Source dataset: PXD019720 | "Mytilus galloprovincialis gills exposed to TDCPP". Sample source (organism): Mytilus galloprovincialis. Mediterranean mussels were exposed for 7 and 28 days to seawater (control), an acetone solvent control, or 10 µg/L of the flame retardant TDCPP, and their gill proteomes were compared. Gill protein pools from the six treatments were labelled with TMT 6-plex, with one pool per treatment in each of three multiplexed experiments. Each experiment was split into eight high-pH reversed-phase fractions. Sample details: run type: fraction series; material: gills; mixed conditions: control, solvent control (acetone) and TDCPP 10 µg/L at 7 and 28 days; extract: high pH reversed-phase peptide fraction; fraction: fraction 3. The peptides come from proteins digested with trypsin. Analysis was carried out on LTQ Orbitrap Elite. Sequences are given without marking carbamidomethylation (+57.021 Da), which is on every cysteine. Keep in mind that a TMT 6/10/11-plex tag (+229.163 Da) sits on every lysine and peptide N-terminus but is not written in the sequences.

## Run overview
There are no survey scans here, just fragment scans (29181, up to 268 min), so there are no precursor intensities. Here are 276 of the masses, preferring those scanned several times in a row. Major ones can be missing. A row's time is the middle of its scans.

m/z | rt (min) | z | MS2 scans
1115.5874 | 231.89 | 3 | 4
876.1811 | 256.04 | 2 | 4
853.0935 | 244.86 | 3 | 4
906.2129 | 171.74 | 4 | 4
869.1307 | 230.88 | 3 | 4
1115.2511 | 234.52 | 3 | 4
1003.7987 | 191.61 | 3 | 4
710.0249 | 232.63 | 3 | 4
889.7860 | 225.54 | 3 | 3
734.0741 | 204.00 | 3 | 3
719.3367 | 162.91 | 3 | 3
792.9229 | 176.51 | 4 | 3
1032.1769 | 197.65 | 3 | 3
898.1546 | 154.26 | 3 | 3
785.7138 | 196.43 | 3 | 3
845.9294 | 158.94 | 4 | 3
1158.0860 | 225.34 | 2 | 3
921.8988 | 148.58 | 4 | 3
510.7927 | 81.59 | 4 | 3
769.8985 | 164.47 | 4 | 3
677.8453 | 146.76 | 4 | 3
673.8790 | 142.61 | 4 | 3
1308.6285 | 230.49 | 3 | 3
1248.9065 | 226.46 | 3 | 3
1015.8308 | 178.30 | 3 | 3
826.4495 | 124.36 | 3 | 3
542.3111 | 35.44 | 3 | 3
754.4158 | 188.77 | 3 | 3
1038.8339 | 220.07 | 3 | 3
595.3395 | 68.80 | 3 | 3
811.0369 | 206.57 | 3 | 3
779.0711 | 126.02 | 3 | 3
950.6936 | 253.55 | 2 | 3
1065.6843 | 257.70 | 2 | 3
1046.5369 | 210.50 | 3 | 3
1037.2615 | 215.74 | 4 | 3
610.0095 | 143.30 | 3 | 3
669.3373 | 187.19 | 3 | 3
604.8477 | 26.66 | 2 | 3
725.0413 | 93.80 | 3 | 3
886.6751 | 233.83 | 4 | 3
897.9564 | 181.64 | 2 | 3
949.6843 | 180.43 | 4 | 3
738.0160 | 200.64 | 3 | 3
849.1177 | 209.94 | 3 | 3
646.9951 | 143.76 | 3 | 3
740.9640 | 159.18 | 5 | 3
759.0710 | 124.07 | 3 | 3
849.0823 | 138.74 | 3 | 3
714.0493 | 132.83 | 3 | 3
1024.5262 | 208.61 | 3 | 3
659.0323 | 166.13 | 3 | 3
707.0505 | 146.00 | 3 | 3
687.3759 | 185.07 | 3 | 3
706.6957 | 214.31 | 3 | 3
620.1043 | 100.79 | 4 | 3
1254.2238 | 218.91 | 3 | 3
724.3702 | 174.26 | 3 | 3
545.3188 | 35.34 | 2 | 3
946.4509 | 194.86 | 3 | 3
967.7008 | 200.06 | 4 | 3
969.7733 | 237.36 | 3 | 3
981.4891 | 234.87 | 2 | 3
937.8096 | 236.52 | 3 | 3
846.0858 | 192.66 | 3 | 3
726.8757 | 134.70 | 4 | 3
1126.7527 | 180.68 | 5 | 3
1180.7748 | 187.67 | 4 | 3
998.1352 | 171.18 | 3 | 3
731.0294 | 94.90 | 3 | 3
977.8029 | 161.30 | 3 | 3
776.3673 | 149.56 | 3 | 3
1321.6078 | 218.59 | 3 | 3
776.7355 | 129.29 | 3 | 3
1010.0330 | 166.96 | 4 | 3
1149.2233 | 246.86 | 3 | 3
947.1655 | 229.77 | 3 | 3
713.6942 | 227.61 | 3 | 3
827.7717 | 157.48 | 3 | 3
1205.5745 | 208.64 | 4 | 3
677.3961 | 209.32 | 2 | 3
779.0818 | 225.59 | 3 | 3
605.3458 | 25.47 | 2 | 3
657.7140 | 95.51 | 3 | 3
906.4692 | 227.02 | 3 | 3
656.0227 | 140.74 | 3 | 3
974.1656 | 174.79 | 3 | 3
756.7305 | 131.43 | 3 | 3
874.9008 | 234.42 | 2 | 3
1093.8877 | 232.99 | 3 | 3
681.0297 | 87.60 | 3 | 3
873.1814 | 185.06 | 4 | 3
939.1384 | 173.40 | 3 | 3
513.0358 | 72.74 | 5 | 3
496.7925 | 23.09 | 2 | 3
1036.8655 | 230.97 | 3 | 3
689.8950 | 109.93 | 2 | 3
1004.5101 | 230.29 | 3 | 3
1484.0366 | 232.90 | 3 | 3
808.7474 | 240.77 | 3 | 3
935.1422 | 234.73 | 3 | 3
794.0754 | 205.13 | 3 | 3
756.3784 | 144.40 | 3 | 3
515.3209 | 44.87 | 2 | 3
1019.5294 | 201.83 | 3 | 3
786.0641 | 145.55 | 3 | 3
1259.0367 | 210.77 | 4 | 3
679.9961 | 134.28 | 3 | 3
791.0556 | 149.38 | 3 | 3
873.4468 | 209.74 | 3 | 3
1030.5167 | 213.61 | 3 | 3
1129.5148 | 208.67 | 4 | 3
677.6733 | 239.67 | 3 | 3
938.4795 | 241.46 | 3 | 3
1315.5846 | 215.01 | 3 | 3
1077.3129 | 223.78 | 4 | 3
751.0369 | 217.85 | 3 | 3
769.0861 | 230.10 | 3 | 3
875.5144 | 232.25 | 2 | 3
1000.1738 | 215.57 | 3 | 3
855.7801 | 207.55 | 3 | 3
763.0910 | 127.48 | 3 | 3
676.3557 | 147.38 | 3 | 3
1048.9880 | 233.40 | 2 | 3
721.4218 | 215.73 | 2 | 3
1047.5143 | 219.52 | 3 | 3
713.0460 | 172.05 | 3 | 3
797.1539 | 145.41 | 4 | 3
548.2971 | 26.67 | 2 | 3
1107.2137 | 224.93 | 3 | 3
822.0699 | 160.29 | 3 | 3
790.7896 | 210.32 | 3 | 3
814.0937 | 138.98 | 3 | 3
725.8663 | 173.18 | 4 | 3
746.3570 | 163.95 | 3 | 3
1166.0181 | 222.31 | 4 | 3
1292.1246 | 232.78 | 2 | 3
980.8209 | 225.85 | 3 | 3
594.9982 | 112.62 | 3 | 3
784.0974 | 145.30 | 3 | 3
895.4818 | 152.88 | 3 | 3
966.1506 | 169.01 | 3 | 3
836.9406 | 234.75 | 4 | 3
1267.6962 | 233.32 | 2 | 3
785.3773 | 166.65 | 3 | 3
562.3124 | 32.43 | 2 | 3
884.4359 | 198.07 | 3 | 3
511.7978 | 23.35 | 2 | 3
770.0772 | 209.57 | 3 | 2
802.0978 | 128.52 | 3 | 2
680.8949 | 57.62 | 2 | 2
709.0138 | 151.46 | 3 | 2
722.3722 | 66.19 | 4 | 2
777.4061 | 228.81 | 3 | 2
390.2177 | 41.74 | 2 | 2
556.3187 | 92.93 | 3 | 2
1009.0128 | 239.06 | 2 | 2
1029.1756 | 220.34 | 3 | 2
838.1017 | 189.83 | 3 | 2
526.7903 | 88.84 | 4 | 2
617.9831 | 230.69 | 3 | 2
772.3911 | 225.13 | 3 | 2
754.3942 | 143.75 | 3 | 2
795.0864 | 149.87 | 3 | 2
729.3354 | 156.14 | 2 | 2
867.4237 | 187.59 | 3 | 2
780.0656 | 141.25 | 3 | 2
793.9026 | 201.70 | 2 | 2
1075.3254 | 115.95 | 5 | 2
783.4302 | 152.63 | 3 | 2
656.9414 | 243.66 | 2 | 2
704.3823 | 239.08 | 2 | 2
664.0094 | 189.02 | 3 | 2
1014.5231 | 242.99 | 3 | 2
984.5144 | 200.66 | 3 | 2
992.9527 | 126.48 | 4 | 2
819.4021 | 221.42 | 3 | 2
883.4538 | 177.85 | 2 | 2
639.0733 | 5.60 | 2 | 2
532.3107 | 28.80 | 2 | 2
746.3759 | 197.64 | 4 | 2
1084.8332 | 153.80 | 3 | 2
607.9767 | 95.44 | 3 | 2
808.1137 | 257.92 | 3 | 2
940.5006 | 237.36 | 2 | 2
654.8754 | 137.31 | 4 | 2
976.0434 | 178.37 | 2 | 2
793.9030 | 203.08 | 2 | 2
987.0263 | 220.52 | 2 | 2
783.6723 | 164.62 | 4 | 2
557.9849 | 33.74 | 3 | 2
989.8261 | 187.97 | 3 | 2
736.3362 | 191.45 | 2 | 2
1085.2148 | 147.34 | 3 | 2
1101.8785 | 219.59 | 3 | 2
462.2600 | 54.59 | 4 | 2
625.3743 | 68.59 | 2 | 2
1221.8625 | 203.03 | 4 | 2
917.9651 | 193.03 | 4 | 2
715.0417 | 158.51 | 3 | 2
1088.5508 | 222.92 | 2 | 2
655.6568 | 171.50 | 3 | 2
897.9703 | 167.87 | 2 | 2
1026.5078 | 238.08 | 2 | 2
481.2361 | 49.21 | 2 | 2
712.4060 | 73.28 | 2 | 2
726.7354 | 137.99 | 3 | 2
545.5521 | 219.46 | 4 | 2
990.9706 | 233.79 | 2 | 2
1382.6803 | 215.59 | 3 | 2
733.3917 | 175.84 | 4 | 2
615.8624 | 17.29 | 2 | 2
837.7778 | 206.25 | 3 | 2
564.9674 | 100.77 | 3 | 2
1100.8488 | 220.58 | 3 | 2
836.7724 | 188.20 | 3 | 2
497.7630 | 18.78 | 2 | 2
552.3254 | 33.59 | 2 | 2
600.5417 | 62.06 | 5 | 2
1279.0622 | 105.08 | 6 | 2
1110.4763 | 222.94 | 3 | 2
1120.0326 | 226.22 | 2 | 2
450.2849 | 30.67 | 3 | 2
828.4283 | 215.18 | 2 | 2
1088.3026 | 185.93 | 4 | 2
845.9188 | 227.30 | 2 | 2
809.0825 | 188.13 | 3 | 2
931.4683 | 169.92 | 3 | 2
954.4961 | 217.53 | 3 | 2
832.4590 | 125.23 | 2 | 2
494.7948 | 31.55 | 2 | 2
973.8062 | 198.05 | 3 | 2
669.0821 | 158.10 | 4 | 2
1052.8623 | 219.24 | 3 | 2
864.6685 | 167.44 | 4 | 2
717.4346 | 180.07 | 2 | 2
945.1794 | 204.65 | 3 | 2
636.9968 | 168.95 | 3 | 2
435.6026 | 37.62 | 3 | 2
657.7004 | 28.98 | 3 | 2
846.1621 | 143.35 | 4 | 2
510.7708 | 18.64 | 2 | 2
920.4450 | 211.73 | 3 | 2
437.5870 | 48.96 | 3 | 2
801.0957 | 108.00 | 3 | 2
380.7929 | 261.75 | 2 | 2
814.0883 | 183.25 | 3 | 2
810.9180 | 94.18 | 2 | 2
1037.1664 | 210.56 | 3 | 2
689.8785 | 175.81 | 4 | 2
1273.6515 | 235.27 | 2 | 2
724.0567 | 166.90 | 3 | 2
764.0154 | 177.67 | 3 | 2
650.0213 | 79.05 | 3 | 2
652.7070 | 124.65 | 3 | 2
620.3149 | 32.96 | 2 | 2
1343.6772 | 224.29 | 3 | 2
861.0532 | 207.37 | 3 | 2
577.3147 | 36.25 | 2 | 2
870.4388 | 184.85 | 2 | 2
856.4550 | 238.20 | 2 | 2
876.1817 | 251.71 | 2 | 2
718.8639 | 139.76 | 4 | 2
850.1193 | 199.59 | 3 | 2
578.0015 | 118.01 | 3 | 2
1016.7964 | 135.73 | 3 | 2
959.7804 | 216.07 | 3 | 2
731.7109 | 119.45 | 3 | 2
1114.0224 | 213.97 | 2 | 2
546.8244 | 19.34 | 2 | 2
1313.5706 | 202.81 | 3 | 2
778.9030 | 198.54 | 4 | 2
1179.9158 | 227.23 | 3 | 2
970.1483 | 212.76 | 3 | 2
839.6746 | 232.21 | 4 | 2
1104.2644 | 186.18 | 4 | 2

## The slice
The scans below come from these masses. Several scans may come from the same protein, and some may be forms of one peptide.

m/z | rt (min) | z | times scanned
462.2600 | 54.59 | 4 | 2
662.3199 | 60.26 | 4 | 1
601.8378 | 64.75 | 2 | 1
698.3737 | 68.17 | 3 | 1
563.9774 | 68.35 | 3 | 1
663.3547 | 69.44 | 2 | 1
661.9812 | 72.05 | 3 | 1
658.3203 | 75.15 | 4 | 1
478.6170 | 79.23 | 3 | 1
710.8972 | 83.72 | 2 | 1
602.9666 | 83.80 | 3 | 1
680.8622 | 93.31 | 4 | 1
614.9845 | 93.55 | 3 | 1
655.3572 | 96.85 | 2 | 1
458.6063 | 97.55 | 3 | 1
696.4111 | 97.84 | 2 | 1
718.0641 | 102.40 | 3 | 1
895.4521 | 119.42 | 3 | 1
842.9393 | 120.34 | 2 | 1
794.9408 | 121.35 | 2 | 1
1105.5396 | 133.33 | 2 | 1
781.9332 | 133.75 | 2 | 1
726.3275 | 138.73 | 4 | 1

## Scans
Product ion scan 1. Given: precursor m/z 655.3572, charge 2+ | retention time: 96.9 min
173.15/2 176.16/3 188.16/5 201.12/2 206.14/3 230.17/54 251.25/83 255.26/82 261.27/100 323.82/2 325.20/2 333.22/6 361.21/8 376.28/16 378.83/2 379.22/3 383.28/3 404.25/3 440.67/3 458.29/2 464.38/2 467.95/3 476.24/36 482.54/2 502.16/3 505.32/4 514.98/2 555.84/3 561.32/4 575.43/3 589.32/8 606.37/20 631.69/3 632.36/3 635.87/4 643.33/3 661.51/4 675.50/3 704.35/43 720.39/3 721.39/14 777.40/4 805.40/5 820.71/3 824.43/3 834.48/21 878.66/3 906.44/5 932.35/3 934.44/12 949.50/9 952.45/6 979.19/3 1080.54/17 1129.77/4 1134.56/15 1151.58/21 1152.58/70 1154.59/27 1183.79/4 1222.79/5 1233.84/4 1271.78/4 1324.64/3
Identified fragments: 376.28 [y1 +K], 505.32 [y2 +E], 606.37 [y3 +T], 721.39 [y4 +D], 834.48 [y5 +L], 949.50 [y6 +D], 361.21 [b1 +M], 476.24 [b2 +D], 589.32 [b3 +L], 704.35 [b4 +D], 805.40 [b5 +T], 934.44 [b6 +E], 333.22 [a1], 561.32 [a3], 777.40 [a5], 906.44 [a6], 230.17 [tag ion]
Peptide: MDLDTEK 0.99

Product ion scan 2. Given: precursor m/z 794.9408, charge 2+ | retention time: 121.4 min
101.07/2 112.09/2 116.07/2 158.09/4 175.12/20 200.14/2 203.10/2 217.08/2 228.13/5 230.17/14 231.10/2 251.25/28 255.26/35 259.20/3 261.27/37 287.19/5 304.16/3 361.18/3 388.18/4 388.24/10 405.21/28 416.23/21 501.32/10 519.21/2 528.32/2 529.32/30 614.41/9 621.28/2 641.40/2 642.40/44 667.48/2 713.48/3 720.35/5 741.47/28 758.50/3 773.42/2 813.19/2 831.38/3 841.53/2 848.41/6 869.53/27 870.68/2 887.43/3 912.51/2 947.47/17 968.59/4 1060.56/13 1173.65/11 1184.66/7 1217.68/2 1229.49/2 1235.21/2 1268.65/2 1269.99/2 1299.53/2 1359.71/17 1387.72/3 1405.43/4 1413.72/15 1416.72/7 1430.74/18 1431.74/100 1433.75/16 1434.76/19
Identified fragments: 175.12 [y1 +R], 304.16 [y2 +E], 405.21 [y3 +T], 621.28 [y5 +TD], 720.35 [y6 +V], 848.41 [y7 +Q], 947.47 [y8 +V], 1060.56 [y9 +I], 1173.65 [y10 +L], 287.19 [b1 +G], 416.23 [b2 +E], 529.32 [b3 +L], 642.40 [b4 +I], 741.47 [b5 +V], 869.53 [b6 +Q], 968.59 [b7 +V], 1184.66 [b9 +TD], 158.09 [y1-NH3], 388.18 [y3-NH3], 831.38 [y7-NH3], 259.20 [a1], 388.24 [a2], 501.32 [a3], 614.41 [a4], 713.48 [a5], 841.53 [a6], 200.14 [internal VQ-CO], 203.10 [internal TE-CO], 217.08 [internal TD], 228.13 [internal VQ], 231.10 [internal TE], 101.07 [imm Q], 112.09 [imm R-NH3], 230.17 [tag ion]
Peptide: GELIVQVTDTER 0.99

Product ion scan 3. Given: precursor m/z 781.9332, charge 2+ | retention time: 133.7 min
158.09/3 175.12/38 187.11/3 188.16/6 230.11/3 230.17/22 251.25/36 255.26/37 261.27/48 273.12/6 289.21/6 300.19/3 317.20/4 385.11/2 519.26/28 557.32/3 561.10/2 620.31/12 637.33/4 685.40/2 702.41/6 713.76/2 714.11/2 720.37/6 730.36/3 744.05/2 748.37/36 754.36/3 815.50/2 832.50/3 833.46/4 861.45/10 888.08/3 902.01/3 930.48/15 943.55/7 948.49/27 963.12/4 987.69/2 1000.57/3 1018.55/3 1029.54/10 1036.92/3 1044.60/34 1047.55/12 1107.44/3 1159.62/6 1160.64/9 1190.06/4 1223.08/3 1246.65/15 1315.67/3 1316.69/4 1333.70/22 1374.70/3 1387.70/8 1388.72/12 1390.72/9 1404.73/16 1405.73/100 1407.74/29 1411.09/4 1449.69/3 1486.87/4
Identified fragments: 175.12 [y1 +R], 702.41 [y6], 815.50 [y7 +L], 943.55 [y8 +Q], 1044.60 [y9 +T], 317.20 [b1 +S], 519.26 [b3 +SD], 620.31 [b4 +T], 748.37 [b5 +Q], 861.45 [b6 +L], 948.49 [b7 +S], 1047.55 [b8 +V], 1160.64 [b9 +L], 158.09 [y1-NH3], 273.12 [y2-NH3], 730.36 [b5-H2O], 930.48 [b7-H2O], 1029.54 [b8-H2O], 289.21 [a1], 720.37 [a5], 833.46 [a6], 187.11 [internal SV], 230.11 [internal TQ], 300.19 [internal LSV], 230.17 [tag ion]
Peptide: SSDTQLSVLLDR 0.99

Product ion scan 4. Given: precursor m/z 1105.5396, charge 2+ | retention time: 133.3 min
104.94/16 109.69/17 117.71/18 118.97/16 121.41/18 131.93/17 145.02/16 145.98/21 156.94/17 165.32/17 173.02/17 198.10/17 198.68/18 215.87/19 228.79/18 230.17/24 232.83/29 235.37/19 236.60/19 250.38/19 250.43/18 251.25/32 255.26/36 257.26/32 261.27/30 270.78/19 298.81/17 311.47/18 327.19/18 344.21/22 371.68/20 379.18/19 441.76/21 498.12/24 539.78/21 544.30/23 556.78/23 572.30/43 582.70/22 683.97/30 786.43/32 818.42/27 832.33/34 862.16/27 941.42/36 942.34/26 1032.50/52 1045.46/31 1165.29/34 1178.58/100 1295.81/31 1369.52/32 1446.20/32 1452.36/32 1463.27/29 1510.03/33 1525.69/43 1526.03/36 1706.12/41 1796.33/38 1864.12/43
Identified fragments: 1178.58 [y10], 1525.69 [y13 +TMD], 344.21 [b1 +N], 572.30 [b3 +NN], 786.43 [b5 +LT], 1032.50 [b7 +MD], 544.30 [a3], 230.17 [tag ion]
Peptide: NNNLTMDLANANVEYER 0.90

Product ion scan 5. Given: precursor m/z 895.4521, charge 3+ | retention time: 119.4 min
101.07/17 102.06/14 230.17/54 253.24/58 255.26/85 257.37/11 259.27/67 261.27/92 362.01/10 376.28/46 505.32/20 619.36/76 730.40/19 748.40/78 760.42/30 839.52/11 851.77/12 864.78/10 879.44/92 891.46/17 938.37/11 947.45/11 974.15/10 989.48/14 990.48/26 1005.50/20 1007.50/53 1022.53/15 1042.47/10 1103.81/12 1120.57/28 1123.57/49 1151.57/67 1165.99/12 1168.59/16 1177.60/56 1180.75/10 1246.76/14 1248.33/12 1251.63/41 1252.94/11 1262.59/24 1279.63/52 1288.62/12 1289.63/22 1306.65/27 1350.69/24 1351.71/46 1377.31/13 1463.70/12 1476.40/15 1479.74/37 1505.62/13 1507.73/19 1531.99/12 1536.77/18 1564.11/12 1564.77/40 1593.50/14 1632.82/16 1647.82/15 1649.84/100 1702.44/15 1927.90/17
Identified fragments: 376.28 [y1 +K], 505.32 [y2 +E], 619.36 [y3 +N], 748.40 [y4 +E], 879.44 [y5 +M], 1007.50 [y6 +Q], 1120.57 [y7 +L], 1177.60 [y8 +G], 1306.65 [y9 +E], 1022.53 [b6], 1151.57 [b7 +E], 1279.63 [b8 +Q], 1507.73 [b10 +VE], 1564.77 [b11 +G], 730.40 [y4-H2O], 989.48 [y6-H2O], 990.48 [y6-NH3], 1289.63 [y9-NH3], 760.42 [b4-NH3], 891.46 [b5-NH3], 1005.50 [b6-NH3], 1262.59 [b8-NH3], 1123.57 [a7], 1251.63 [a8], 1536.77 [a11], 101.07 [imm Q], 102.06 [imm E], 230.17 [tag ion]
Peptide: VRYEMNEQVEGLQMENEK 0.99

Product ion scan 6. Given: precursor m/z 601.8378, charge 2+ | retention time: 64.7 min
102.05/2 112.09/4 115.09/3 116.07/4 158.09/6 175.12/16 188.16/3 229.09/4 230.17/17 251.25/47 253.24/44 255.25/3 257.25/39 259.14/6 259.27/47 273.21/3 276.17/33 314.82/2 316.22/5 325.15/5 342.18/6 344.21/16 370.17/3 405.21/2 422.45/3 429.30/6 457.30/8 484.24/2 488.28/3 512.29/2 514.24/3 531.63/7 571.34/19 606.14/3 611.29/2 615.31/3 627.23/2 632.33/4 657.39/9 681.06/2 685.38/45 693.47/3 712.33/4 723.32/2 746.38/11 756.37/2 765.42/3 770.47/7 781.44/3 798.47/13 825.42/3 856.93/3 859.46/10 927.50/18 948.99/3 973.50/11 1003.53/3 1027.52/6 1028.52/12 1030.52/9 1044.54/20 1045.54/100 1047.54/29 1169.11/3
Identified fragments: 175.12 [y1 +R], 276.17 [y2 +T], 405.21 [y3 +E], 632.33 [y5 +NL], 746.38 [y6 +N], 859.46 [y7 +I], 344.21 [b1 +N], 457.30 [b2 +I], 571.34 [b3 +N], 685.38 [b4 +N], 798.47 [b5 +L], 927.50 [b6 +E], 158.09 [y1-NH3], 259.14 [y2-NH3], 615.31 [y5-NH3], 781.44 [b5-NH3], 316.22 [a1], 429.30 [a2], 657.39 [a4], 770.47 [a5], 342.18 [internal INN], 102.05 [imm E], 112.09 [imm R-NH3], 230.17 [tag ion]
Peptide: NINNLETR 0.99

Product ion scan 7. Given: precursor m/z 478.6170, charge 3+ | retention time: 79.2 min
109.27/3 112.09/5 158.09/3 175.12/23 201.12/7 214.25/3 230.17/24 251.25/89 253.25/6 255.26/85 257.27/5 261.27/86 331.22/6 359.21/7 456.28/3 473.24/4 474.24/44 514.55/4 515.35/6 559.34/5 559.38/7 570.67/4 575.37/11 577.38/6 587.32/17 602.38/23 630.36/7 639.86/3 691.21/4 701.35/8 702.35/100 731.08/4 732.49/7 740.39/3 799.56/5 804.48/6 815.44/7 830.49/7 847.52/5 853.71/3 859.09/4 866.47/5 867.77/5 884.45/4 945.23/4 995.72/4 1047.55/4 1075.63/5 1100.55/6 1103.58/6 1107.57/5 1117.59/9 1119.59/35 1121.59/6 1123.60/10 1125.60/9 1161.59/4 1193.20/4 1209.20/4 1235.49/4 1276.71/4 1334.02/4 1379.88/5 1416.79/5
Identified fragments: 175.12 [y1 +R], 732.49 [y4 +LSK], 847.52 [y5 +D], 1075.63 [y7 +DL], 359.21 [b1 +E], 474.24 [b2 +D], 587.32 [b3 +L], 702.35 [b4 +D], 815.44 [b5 +L], 630.36 [b7^2+ +SK], 158.09 [y1-NH3], 515.35 [y2-NH3], 602.38 [y3-NH3], 830.49 [y5-NH3], 884.45 [b6-H2O], 331.22 [a1], 112.09 [imm R-NH3], 230.17 [tag ion]
Peptide: EDLDLSKR 0.99

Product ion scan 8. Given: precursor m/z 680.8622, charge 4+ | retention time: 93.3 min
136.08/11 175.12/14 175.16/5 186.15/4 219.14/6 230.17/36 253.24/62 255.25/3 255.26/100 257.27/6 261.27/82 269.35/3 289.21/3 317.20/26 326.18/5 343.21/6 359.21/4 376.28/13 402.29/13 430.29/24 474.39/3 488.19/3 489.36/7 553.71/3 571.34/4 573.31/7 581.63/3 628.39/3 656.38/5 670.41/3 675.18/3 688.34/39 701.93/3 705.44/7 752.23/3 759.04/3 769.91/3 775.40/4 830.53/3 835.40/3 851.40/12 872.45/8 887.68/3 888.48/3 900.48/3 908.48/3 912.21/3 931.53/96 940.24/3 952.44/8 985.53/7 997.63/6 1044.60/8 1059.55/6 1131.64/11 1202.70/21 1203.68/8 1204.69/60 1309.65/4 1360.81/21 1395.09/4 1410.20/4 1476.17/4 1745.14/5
Identified fragments: 175.12 [y1 +R], 343.21 [y3 +PA], 997.63 [y7], 359.21 [b1 +E], 573.31 [b3 +VD], 688.34 [b4 +D], 851.40 [b5 +Y], 952.44 [b6 +T], 326.18 [y3-NH3], 430.29 [a2], 136.08 [imm Y], 230.17 [tag ion]
Peptide: EVDDYTIRGEDSNPSKIPAR 0.90

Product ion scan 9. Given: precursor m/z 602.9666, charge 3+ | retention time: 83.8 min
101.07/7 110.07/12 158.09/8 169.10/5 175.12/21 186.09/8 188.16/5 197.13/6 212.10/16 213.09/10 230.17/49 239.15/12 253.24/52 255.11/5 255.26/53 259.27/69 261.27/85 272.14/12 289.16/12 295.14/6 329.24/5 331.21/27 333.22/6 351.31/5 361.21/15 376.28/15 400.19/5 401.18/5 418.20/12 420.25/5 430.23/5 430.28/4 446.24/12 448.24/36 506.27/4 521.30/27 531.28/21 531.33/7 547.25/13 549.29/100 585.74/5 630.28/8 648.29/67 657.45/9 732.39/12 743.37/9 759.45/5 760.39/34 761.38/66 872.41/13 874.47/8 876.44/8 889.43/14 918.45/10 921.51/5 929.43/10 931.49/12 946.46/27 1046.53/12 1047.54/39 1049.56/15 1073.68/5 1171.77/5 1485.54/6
Identified fragments: 175.12 [y1 +R], 289.16 [y2 +N], 418.20 [y3 +E], 547.25 [y4 +E], 648.29 [y5 +T], 761.38 [y6 +L], 889.43 [y7 +Q], 946.46 [y8 +G], 361.21 [b1 +M], 448.24 [b2 +S], 549.29 [b3 +T], 760.39 [b5 +PN], 918.45 [b7 +TG], 158.09 [y1-NH3], 272.14 [y2-NH3], 400.19 [y3-H2O], 401.18 [y3-NH3], 630.28 [y5-H2O], 872.41 [y7-NH3], 929.43 [y8-NH3], 430.23 [b2-H2O], 531.28 [b3-H2O], 333.22 [a1], 420.25 [a2], 521.30 [a3], 732.39 [a5], 186.09 [internal GQ], 212.10 [internal PN], 101.07 [imm Q], 230.17 [tag ion]
Peptide: MSTPNTGQLTEENR 0.99

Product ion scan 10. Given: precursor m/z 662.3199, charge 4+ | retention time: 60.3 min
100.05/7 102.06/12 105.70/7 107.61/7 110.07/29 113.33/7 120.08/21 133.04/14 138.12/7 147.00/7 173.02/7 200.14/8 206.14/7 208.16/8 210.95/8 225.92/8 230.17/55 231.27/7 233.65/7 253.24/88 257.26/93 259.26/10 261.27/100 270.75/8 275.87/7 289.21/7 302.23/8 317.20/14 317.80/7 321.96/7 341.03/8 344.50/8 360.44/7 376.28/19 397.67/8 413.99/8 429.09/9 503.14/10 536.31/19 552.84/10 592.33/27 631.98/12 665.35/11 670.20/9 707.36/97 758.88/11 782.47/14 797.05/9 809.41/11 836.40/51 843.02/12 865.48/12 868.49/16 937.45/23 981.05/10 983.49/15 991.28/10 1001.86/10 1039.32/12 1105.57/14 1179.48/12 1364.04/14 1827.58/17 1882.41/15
Identified fragments: 376.28 [y1 +K], 536.31 [y2 +C], 665.35 [y3 +E], 317.20 [b1 +S], 592.33 [b3 +QF], 707.36 [b4 +D], 836.40 [b5 +E], 937.45 [b6 +T], 289.21 [a1], 102.06 [imm E], 110.07 [imm H], 120.08 [imm F], 133.04 [imm C(cam)], 230.17 [tag ion]
Peptide: SQFDETCM[Oxidation]NHEKECK 0.99

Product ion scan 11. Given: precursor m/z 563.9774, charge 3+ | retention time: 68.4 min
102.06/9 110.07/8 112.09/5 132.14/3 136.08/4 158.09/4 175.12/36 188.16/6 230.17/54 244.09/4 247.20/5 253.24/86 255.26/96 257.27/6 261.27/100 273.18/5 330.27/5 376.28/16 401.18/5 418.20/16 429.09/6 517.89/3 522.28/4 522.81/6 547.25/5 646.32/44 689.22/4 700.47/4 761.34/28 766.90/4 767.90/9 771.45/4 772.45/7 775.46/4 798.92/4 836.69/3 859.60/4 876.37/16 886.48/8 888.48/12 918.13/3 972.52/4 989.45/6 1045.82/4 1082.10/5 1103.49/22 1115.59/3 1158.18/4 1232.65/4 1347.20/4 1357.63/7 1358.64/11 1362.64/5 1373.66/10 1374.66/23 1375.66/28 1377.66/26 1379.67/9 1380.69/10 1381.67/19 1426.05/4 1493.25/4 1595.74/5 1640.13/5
Identified fragments: 175.12 [y1 +R], 418.20 [y3 +NE], 547.25 [y4 +E], 646.32 [y5 +V], 761.34 [y6 +D], 876.37 [y7 +D], 989.45 [y8 +L], 1103.49 [y9 +N], 522.81 [b5^2+], 158.09 [y1-NH3], 401.18 [y3-NH3], 102.06 [imm E], 112.09 [imm R-NH3], 230.17 [tag ion]
Peptide: KNLDDVENER 0.99

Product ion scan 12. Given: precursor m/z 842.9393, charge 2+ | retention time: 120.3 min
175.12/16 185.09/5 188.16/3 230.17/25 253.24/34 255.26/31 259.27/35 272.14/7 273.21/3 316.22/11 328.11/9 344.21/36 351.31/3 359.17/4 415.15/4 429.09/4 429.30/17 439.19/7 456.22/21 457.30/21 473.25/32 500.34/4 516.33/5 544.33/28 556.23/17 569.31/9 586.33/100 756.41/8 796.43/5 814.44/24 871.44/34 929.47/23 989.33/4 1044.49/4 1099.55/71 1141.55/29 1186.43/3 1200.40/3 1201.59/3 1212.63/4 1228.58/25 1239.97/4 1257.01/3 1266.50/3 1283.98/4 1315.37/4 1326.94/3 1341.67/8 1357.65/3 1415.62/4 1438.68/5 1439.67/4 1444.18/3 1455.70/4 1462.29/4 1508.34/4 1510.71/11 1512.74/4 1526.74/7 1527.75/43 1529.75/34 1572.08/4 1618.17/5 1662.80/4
Identified fragments: 175.12 [y1 +R], 473.25 [y4 +PSN], 586.33 [y5 +I], 814.44 [y7 +ID], 929.47 [y8 +D], 1044.49 [y9 +D], 1141.55 [y10 +P], 1228.58 [y11 +S], 1341.67 [y12 +L], 344.21 [b1 +N], 457.30 [b2 +L], 544.33 [b3 +S], 756.41 [b5 +PD], 871.44 [b6 +D], 1099.55 [b8 +ID], 1212.63 [b9 +I], 272.14 [y2-NH3], 359.17 [y3-NH3], 456.22 [y4-NH3], 569.31 [y5-NH3], 796.43 [y7-H2O], 316.22 [a1], 429.30 [a2], 516.33 [a3], 185.09 [internal SP], 328.11 [internal PDD], 415.15 [internal SPDD], 556.23 [internal PDDID], 230.17 [tag ion]
Peptide: NLSPDDIDIPSNR 0.99

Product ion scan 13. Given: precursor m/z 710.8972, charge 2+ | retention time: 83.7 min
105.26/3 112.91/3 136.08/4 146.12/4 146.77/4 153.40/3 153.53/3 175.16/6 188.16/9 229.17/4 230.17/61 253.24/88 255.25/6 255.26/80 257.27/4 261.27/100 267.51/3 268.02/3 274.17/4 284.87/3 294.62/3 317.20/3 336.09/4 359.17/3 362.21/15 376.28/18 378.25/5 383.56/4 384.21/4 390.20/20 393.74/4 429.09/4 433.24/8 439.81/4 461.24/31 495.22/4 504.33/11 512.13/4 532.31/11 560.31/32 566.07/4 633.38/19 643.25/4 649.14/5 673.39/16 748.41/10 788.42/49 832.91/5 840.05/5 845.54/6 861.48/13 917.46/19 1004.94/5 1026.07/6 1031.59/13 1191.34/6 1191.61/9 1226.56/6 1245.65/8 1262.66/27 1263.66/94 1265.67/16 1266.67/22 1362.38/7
Identified fragments: 376.28 [y1 +K], 504.33 [y2 +Q], 633.38 [y3 +E], 748.41 [y4 +D], 861.48 [y5 +L], 1031.59 [y7 +AV], 390.20 [b1 +C], 461.24 [b2 +A], 560.31 [b3 +V], 673.39 [b4 +L], 788.42 [b5 +D], 917.46 [b6 +E], 362.21 [a1], 433.24 [a2], 532.31 [a3], 230.17 [tag ion]
Peptide: CAVLDEQK 0.99

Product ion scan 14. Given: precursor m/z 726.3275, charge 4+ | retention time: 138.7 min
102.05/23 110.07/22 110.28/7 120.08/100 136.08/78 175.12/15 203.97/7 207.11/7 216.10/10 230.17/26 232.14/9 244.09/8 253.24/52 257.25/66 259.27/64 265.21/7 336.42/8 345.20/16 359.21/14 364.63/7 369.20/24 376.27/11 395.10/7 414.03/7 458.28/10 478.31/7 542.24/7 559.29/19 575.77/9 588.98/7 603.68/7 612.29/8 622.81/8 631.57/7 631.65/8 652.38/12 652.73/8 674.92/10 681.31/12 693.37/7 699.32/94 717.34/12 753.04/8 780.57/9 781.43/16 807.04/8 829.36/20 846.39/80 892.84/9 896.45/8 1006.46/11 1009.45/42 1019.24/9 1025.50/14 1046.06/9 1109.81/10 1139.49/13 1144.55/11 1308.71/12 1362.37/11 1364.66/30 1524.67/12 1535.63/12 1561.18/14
Identified fragments: 175.12 [y1 +R], 232.14 [y2 +G], 369.20 [y3 +H], 612.29 [y5 +NE], 699.32 [y6 +S], 846.39 [y7 +F], 1009.45 [y8 +Y], 359.21 [b1 +E], 559.29 [b3 +AE], 681.31 [y6-H2O], 829.36 [y7-NH3], 216.10 [internal QS], 244.09 [internal NE], 102.05 [imm E], 110.07 [imm H], 120.08 [imm F], 136.08 [imm Y], 230.17 [tag ion]
Peptide: EAEWREEEQSFNEYFSNEHGR 0.90

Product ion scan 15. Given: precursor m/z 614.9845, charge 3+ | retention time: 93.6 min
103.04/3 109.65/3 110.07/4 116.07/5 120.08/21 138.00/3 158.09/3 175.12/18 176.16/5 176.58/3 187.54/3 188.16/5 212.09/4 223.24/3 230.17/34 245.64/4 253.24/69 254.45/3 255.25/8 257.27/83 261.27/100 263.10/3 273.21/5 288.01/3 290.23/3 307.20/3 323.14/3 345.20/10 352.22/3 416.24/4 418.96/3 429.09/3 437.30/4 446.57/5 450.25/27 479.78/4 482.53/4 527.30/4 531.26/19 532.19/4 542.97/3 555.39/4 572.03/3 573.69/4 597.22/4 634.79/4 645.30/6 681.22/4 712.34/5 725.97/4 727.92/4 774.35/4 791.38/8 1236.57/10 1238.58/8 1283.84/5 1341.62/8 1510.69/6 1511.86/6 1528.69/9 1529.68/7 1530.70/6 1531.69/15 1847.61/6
Identified fragments: 175.12 [y1 +R], 450.25 [y3 +FQ], 712.34 [y5 +FD], 345.20 [b1 +D], 416.24 [b2 +A], 531.26 [b3 +D], 645.30 [b4 +N], 774.35 [b5 +E], 158.09 [y1-NH3], 120.08 [imm F], 230.17 [tag ion]
Peptide: DADNEKFDFQR 0.99

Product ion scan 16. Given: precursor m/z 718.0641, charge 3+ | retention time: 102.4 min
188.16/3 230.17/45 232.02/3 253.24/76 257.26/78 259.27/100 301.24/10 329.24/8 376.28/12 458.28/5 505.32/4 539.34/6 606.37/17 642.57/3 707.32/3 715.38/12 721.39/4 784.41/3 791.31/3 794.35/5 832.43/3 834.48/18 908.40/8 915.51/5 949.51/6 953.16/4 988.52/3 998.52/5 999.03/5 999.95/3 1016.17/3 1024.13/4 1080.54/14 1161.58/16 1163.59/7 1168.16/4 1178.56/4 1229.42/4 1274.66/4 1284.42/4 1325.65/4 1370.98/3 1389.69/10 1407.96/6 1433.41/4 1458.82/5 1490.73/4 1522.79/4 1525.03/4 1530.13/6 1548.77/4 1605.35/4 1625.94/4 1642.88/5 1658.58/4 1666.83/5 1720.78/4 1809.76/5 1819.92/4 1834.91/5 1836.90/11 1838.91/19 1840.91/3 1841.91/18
Compared with scan 1, this peptide measures about 842.47 Da heavier. The peaks in common include scan 1's y1, y2, y3, y4, y5 and y6.
Identified fragments: 376.28 [y1 +K], 505.32 [y2 +E], 606.37 [y3 +T], 721.39 [y4 +D], 834.48 [y5 +L], 949.51 [y6 +D], 1080.54 [y7 +M], 329.24 [b1 +V], 458.28 [b2 +E], 715.38 [b4 +QE], 301.24 [a1], 230.17 [tag ion]
Peptide: VEQEKMDLDTEK 0.99

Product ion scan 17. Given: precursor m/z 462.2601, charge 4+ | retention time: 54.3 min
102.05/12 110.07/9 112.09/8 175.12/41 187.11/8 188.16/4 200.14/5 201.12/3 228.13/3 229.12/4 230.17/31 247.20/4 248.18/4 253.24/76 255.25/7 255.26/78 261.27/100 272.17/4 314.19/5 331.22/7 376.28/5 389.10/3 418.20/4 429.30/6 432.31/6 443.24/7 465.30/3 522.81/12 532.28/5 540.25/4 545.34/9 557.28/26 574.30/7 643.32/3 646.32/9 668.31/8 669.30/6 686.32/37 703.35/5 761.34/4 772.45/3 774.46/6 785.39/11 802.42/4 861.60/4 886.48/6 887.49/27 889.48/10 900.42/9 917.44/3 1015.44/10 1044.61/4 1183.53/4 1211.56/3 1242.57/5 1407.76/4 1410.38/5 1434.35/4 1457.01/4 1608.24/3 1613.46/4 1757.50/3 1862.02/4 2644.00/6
Compared with scan 11, this peptide measures about 156.10 Da heavier. Shared peaks include that scan's b5^2+ and y1. Shifted by that mass: that scan's y3 to 574.30 (y4 here), y4 to 703.35 (y5 here), y5 to 802.42 (y6 here), y6 to 917.44 (y7 here).
Identified fragments: 175.12 [y1 +R], 331.22 [y2 +R], 574.30 [y4 +NE], 703.35 [y5 +E], 802.42 [y6 +V], 917.44 [y7 +D], 465.30 [b4^2+], 1044.61 [b5 +D], 522.81 [b5^2+], 314.19 [y2-NH3], 443.24 [y3-NH3], 557.28 [y4-NH3], 686.32 [y5-NH3], 785.39 [y6-NH3], 900.42 [y7-NH3], 1015.44 [y8-NH3], 1242.57 [y10-NH3], 102.05 [imm E], 112.09 [imm R-NH3], 230.17 [tag ion]
Peptide: KNLDDVENERR 0.99

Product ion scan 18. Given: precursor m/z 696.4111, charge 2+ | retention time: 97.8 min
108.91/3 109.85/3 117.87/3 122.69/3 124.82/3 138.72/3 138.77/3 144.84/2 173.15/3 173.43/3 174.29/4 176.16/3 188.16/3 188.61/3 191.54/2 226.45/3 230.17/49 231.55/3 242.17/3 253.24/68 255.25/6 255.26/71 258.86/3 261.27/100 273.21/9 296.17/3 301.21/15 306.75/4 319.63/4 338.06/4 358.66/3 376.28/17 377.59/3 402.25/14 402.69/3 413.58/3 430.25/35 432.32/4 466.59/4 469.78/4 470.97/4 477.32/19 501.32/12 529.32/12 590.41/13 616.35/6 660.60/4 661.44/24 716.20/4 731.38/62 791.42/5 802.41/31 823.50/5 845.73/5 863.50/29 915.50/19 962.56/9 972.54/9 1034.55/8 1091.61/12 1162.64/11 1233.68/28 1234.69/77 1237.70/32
Identified fragments: 376.28 [y1 +K], 477.32 [y2 +T], 590.41 [y3 +L], 661.44 [y4 +A], 863.50 [y6 +SD], 962.56 [y7 +V], 1091.61 [y8 +E], 301.21 [b1 +A], 430.25 [b2 +E], 529.32 [b3 +V], 616.35 [b4 +S], 731.38 [b5 +D], 802.41 [b6 +A], 915.50 [b7 +L], 273.21 [a1], 402.25 [a2], 501.32 [a3], 230.17 [tag ion]
Peptide: AEVSDALTK 0.99

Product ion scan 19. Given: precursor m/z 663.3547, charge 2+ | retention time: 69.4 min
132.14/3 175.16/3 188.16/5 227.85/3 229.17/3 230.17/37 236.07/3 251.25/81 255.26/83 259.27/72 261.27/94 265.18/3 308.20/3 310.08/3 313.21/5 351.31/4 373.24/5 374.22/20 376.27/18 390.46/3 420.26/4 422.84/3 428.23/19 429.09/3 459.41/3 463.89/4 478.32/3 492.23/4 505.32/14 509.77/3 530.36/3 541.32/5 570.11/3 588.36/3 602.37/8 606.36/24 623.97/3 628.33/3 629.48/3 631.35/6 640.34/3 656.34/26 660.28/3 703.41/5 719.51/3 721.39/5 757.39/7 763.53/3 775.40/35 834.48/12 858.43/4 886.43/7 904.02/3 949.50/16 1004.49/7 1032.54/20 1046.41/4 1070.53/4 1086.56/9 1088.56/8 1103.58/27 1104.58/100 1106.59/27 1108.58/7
Relative to scan 1, this peptide measures about 15.99 Da heavier. The peaks in common include scan 1's y1, y2, y3, y4, y5 and y6. Moved by the same mass: scan 1's b2 to 492.23.
Identified fragments: 376.27 [y1 +K], 505.32 [y2 +E], 606.36 [y3 +T], 721.39 [y4 +D], 834.48 [y5 +L], 949.50 [y6 +D], 492.23 [b2 +M[Oxidation]D], 588.36 [y3-H2O], 428.23 [b2-CH4SO], 541.32 [b3-CH4SO], 656.34 [b4-CH4SO], 757.39 [b5-CH4SO], 886.43 [b6-CH4SO], 631.35 [precursor-CH4SO^2+], 230.17 [tag ion]
Peptide: M[Oxidation]DLDTEK 0.90

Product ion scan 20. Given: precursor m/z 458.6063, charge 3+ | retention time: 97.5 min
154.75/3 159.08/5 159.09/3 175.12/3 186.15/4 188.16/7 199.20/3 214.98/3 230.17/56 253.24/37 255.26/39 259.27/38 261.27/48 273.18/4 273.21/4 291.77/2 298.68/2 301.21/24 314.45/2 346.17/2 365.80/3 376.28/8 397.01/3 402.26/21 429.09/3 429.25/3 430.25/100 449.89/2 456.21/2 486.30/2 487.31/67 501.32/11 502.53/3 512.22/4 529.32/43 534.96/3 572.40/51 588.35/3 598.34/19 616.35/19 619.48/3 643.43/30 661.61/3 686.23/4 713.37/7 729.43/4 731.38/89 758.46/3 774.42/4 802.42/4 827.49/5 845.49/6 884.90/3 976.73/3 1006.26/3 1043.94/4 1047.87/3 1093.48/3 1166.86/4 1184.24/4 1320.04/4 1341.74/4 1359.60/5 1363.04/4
Compared with scan 18, this peptide measures about 18.01 Da lighter. The peaks in common include scan 18's b1, b2, b3, b4, b5, b6 and y1. Moved by the same mass: that scan's y3 to 572.40, y4 to 643.43, y6 to 845.49.
Identified fragments: 376.28 [y1 +K], 572.40 [y3 +LT[Dehydrated]], 643.43 [y4 +A], 758.46 [y5 +D], 845.49 [y6 +S], 301.21 [b1 +A], 430.25 [b2 +E], 529.32 [b3 +V], 616.35 [b4 +S], 731.38 [b5 +D], 802.42 [b6 +A], 827.49 [y6-H2O], 598.34 [b4-H2O], 713.37 [b5-H2O], 273.21 [a1], 402.26 [a2], 501.32 [a3], 588.35 [a4], 774.42 [a6], 230.17 [tag ion]
Peptide: AEVSDALT[Dehydrated]K 0.90

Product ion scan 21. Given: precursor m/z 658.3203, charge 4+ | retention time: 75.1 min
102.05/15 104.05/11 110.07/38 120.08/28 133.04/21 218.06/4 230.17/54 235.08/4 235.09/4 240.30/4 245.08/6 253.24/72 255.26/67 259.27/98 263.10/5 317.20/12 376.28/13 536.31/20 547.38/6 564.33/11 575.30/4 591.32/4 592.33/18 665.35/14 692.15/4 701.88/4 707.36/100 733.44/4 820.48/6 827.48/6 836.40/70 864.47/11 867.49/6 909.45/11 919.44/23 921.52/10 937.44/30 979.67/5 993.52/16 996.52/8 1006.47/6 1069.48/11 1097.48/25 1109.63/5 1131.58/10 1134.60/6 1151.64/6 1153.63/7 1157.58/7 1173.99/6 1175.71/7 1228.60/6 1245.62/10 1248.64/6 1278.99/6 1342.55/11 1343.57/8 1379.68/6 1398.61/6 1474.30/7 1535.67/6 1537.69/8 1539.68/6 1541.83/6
Against scan 10, this peptide measures about 16.00 Da lighter. Recurring here: that scan's b1, b3, b4, b5, b6, y1, y2 and y3.
Identified fragments: 376.28 [y1 +K], 536.31 [y2 +C], 665.35 [y3 +E], 1151.64 [y5 +EK], 701.88 [y7^2+ +NH], 317.20 [b1 +S], 592.33 [b3 +QF], 707.36 [b4 +D], 836.40 [b5 +E], 937.44 [b6 +T], 1097.48 [b7 +C], 1342.55 [b9 +MN], 575.30 [b3-NH3], 919.44 [b6-H2O], 564.33 [a3], 909.45 [a6], 1069.48 [a7], 245.08 [internal DE], 263.10 [internal FD], 102.05 [imm E], 104.05 [imm M], 110.07 [imm H], 120.08 [imm F], 133.04 [imm C(cam)], 230.17 [tag ion]
Peptide: SQFDETCMNHEKECK 0.99

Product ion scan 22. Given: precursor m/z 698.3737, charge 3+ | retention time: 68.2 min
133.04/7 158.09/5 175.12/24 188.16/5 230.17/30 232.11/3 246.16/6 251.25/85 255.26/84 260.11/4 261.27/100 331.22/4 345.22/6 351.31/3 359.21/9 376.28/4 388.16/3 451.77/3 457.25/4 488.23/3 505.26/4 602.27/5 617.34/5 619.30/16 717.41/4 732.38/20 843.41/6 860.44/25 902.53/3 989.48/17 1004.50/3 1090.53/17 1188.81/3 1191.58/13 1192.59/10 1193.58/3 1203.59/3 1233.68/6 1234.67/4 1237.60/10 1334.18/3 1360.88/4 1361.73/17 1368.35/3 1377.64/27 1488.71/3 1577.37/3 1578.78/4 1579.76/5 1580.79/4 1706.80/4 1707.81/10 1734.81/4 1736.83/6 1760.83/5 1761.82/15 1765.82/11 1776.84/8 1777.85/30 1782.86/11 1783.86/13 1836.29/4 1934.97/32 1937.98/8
Identified fragments: 175.12 [y1 +R], 246.16 [y2 +A], 345.22 [y3 +V], 505.26 [y4 +C], 619.30 [y5 +N], 732.38 [y6 +L], 860.44 [y7 +Q], 989.48 [y8 +E], 1090.53 [y9 +T], 1191.58 [y10 +T], 1377.64 [y12 +GE], 359.21 [b1 +E], 902.53 [b4 +KGE], 451.77 [b4^2+], 1233.68 [b7 +TTE], 617.34 [b7^2+], 1361.73 [b8 +Q], 158.09 [y1-NH3], 488.23 [y4-NH3], 602.27 [y5-NH3], 843.41 [y7-NH3], 331.22 [a1], 388.16 [internal LNC], 133.04 [imm C(cam)], 230.17 [tag ion]
Peptide: EKGETTEQLNCVAR 0.99

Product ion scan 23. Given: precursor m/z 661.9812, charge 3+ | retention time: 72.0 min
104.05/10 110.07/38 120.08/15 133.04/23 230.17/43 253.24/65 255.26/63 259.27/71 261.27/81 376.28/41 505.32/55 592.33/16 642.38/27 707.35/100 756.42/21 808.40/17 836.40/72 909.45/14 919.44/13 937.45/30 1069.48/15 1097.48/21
Compared with scan 21, this peptide measures about 646.33 Da lighter. Recurring here: that scan's b3, b4, b5, b6, b7 and y1. Shifted by that mass: that scan's y5 to 505.32 (y2 here).
Identified fragments: 376.28 [y1 +K], 505.32 [y2 +E], 642.38 [y3 +H], 756.42 [y4 +N], 592.33 [b3 +SQF], 707.35 [b4 +D], 836.40 [b5 +E], 937.45 [b6 +T], 1097.48 [b7 +C], 919.44 [b6-H2O], 808.40 [a5], 909.45 [a6], 1069.48 [a7], 104.05 [imm M], 110.07 [imm H], 120.08 [imm F], 133.04 [imm C(cam)], 230.17 [tag ion]
Peptide: SQFDETCMNHEK 0.99

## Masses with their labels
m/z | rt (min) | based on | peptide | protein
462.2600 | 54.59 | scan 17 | KNLDDVENERR | Rootletin (A0A8B6DTX0)
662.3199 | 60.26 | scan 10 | SQFDETCM[Oxidation]NHEKECK | Rootletin (A0A8B6DTX0)
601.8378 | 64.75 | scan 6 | NINNLETR | Rootletin (A0A8B6DTX0)
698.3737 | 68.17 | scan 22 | EKGETTEQLNCVAR | Rootletin (A0A8B6DTX0)
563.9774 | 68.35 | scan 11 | KNLDDVENER | Rootletin (A0A8B6DTX0)
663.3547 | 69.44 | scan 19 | M[Oxidation]DLDTEK | Rootletin (A0A8B6DTX0)
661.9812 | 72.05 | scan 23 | SQFDETCMNHEK | Rootletin (A0A8B6DTX0)
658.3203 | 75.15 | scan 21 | SQFDETCMNHEKECK | Rootletin (A0A8B6DTX0)
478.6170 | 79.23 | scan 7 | EDLDLSKR | Rootletin (A0A8B6DTX0)
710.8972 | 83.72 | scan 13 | CAVLDEQK | Rootletin (A0A8B6DTX0)
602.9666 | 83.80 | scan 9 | MSTPNTGQLTEENR | Rootletin (A0A8B6DTX0)
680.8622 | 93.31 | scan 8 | EVDDYTIRGEDSNPSKIPAR | Rootletin (A0A8B6DTX0)
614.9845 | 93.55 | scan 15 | DADNEKFDFQR | Rootletin (A0A8B6DTX0)
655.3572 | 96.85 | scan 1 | MDLDTEK | Rootletin (A0A8B6DTX0)
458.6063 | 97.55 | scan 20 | AEVSDALT[Dehydrated]K | Rootletin (A0A8B6DTX0)
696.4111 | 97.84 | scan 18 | AEVSDALTK | Rootletin (A0A8B6DTX0)
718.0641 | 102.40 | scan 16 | VEQEKMDLDTEK | Rootletin (A0A8B6DTX0)
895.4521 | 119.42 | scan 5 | VRYEMNEQVEGLQMENEK | Rootletin (A0A8B6DTX0)
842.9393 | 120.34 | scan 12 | NLSPDDIDIPSNR | Rootletin (A0A8B6DTX0)
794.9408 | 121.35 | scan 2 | GELIVQVTDTER | Rootletin (A0A8B6DTX0)
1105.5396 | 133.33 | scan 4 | NNNLTMDLANANVEYER | Rootletin (A0A8B6DTX0)
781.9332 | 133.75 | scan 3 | SSDTQLSVLLDR | Rootletin (A0A8B6DTX0)
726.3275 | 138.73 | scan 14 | EAEWREEEQSFNEYFSNEHGR | Rootletin (A0A8B6DTX0)

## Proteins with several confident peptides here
- Scans 1, 2, 3, 4, 5, 6, 7, 8, 9, 10, 11, 12, 13, 14, 15, 16, 17, 18, 19, 20, 21, 22 and 23: 20 peptides of Rootletin (MGAL_10B030738, A0A8B6DTX0). These scans cover residues 56-75, 83-109, 313-333, 386-397, 461-468, 593-603, 614-621, 650-667, 743-751, 829-840, 867-880, 918-929, 995-1005, 1117-1133, 1161-1175 and 1286-1293 of its 1630 residues.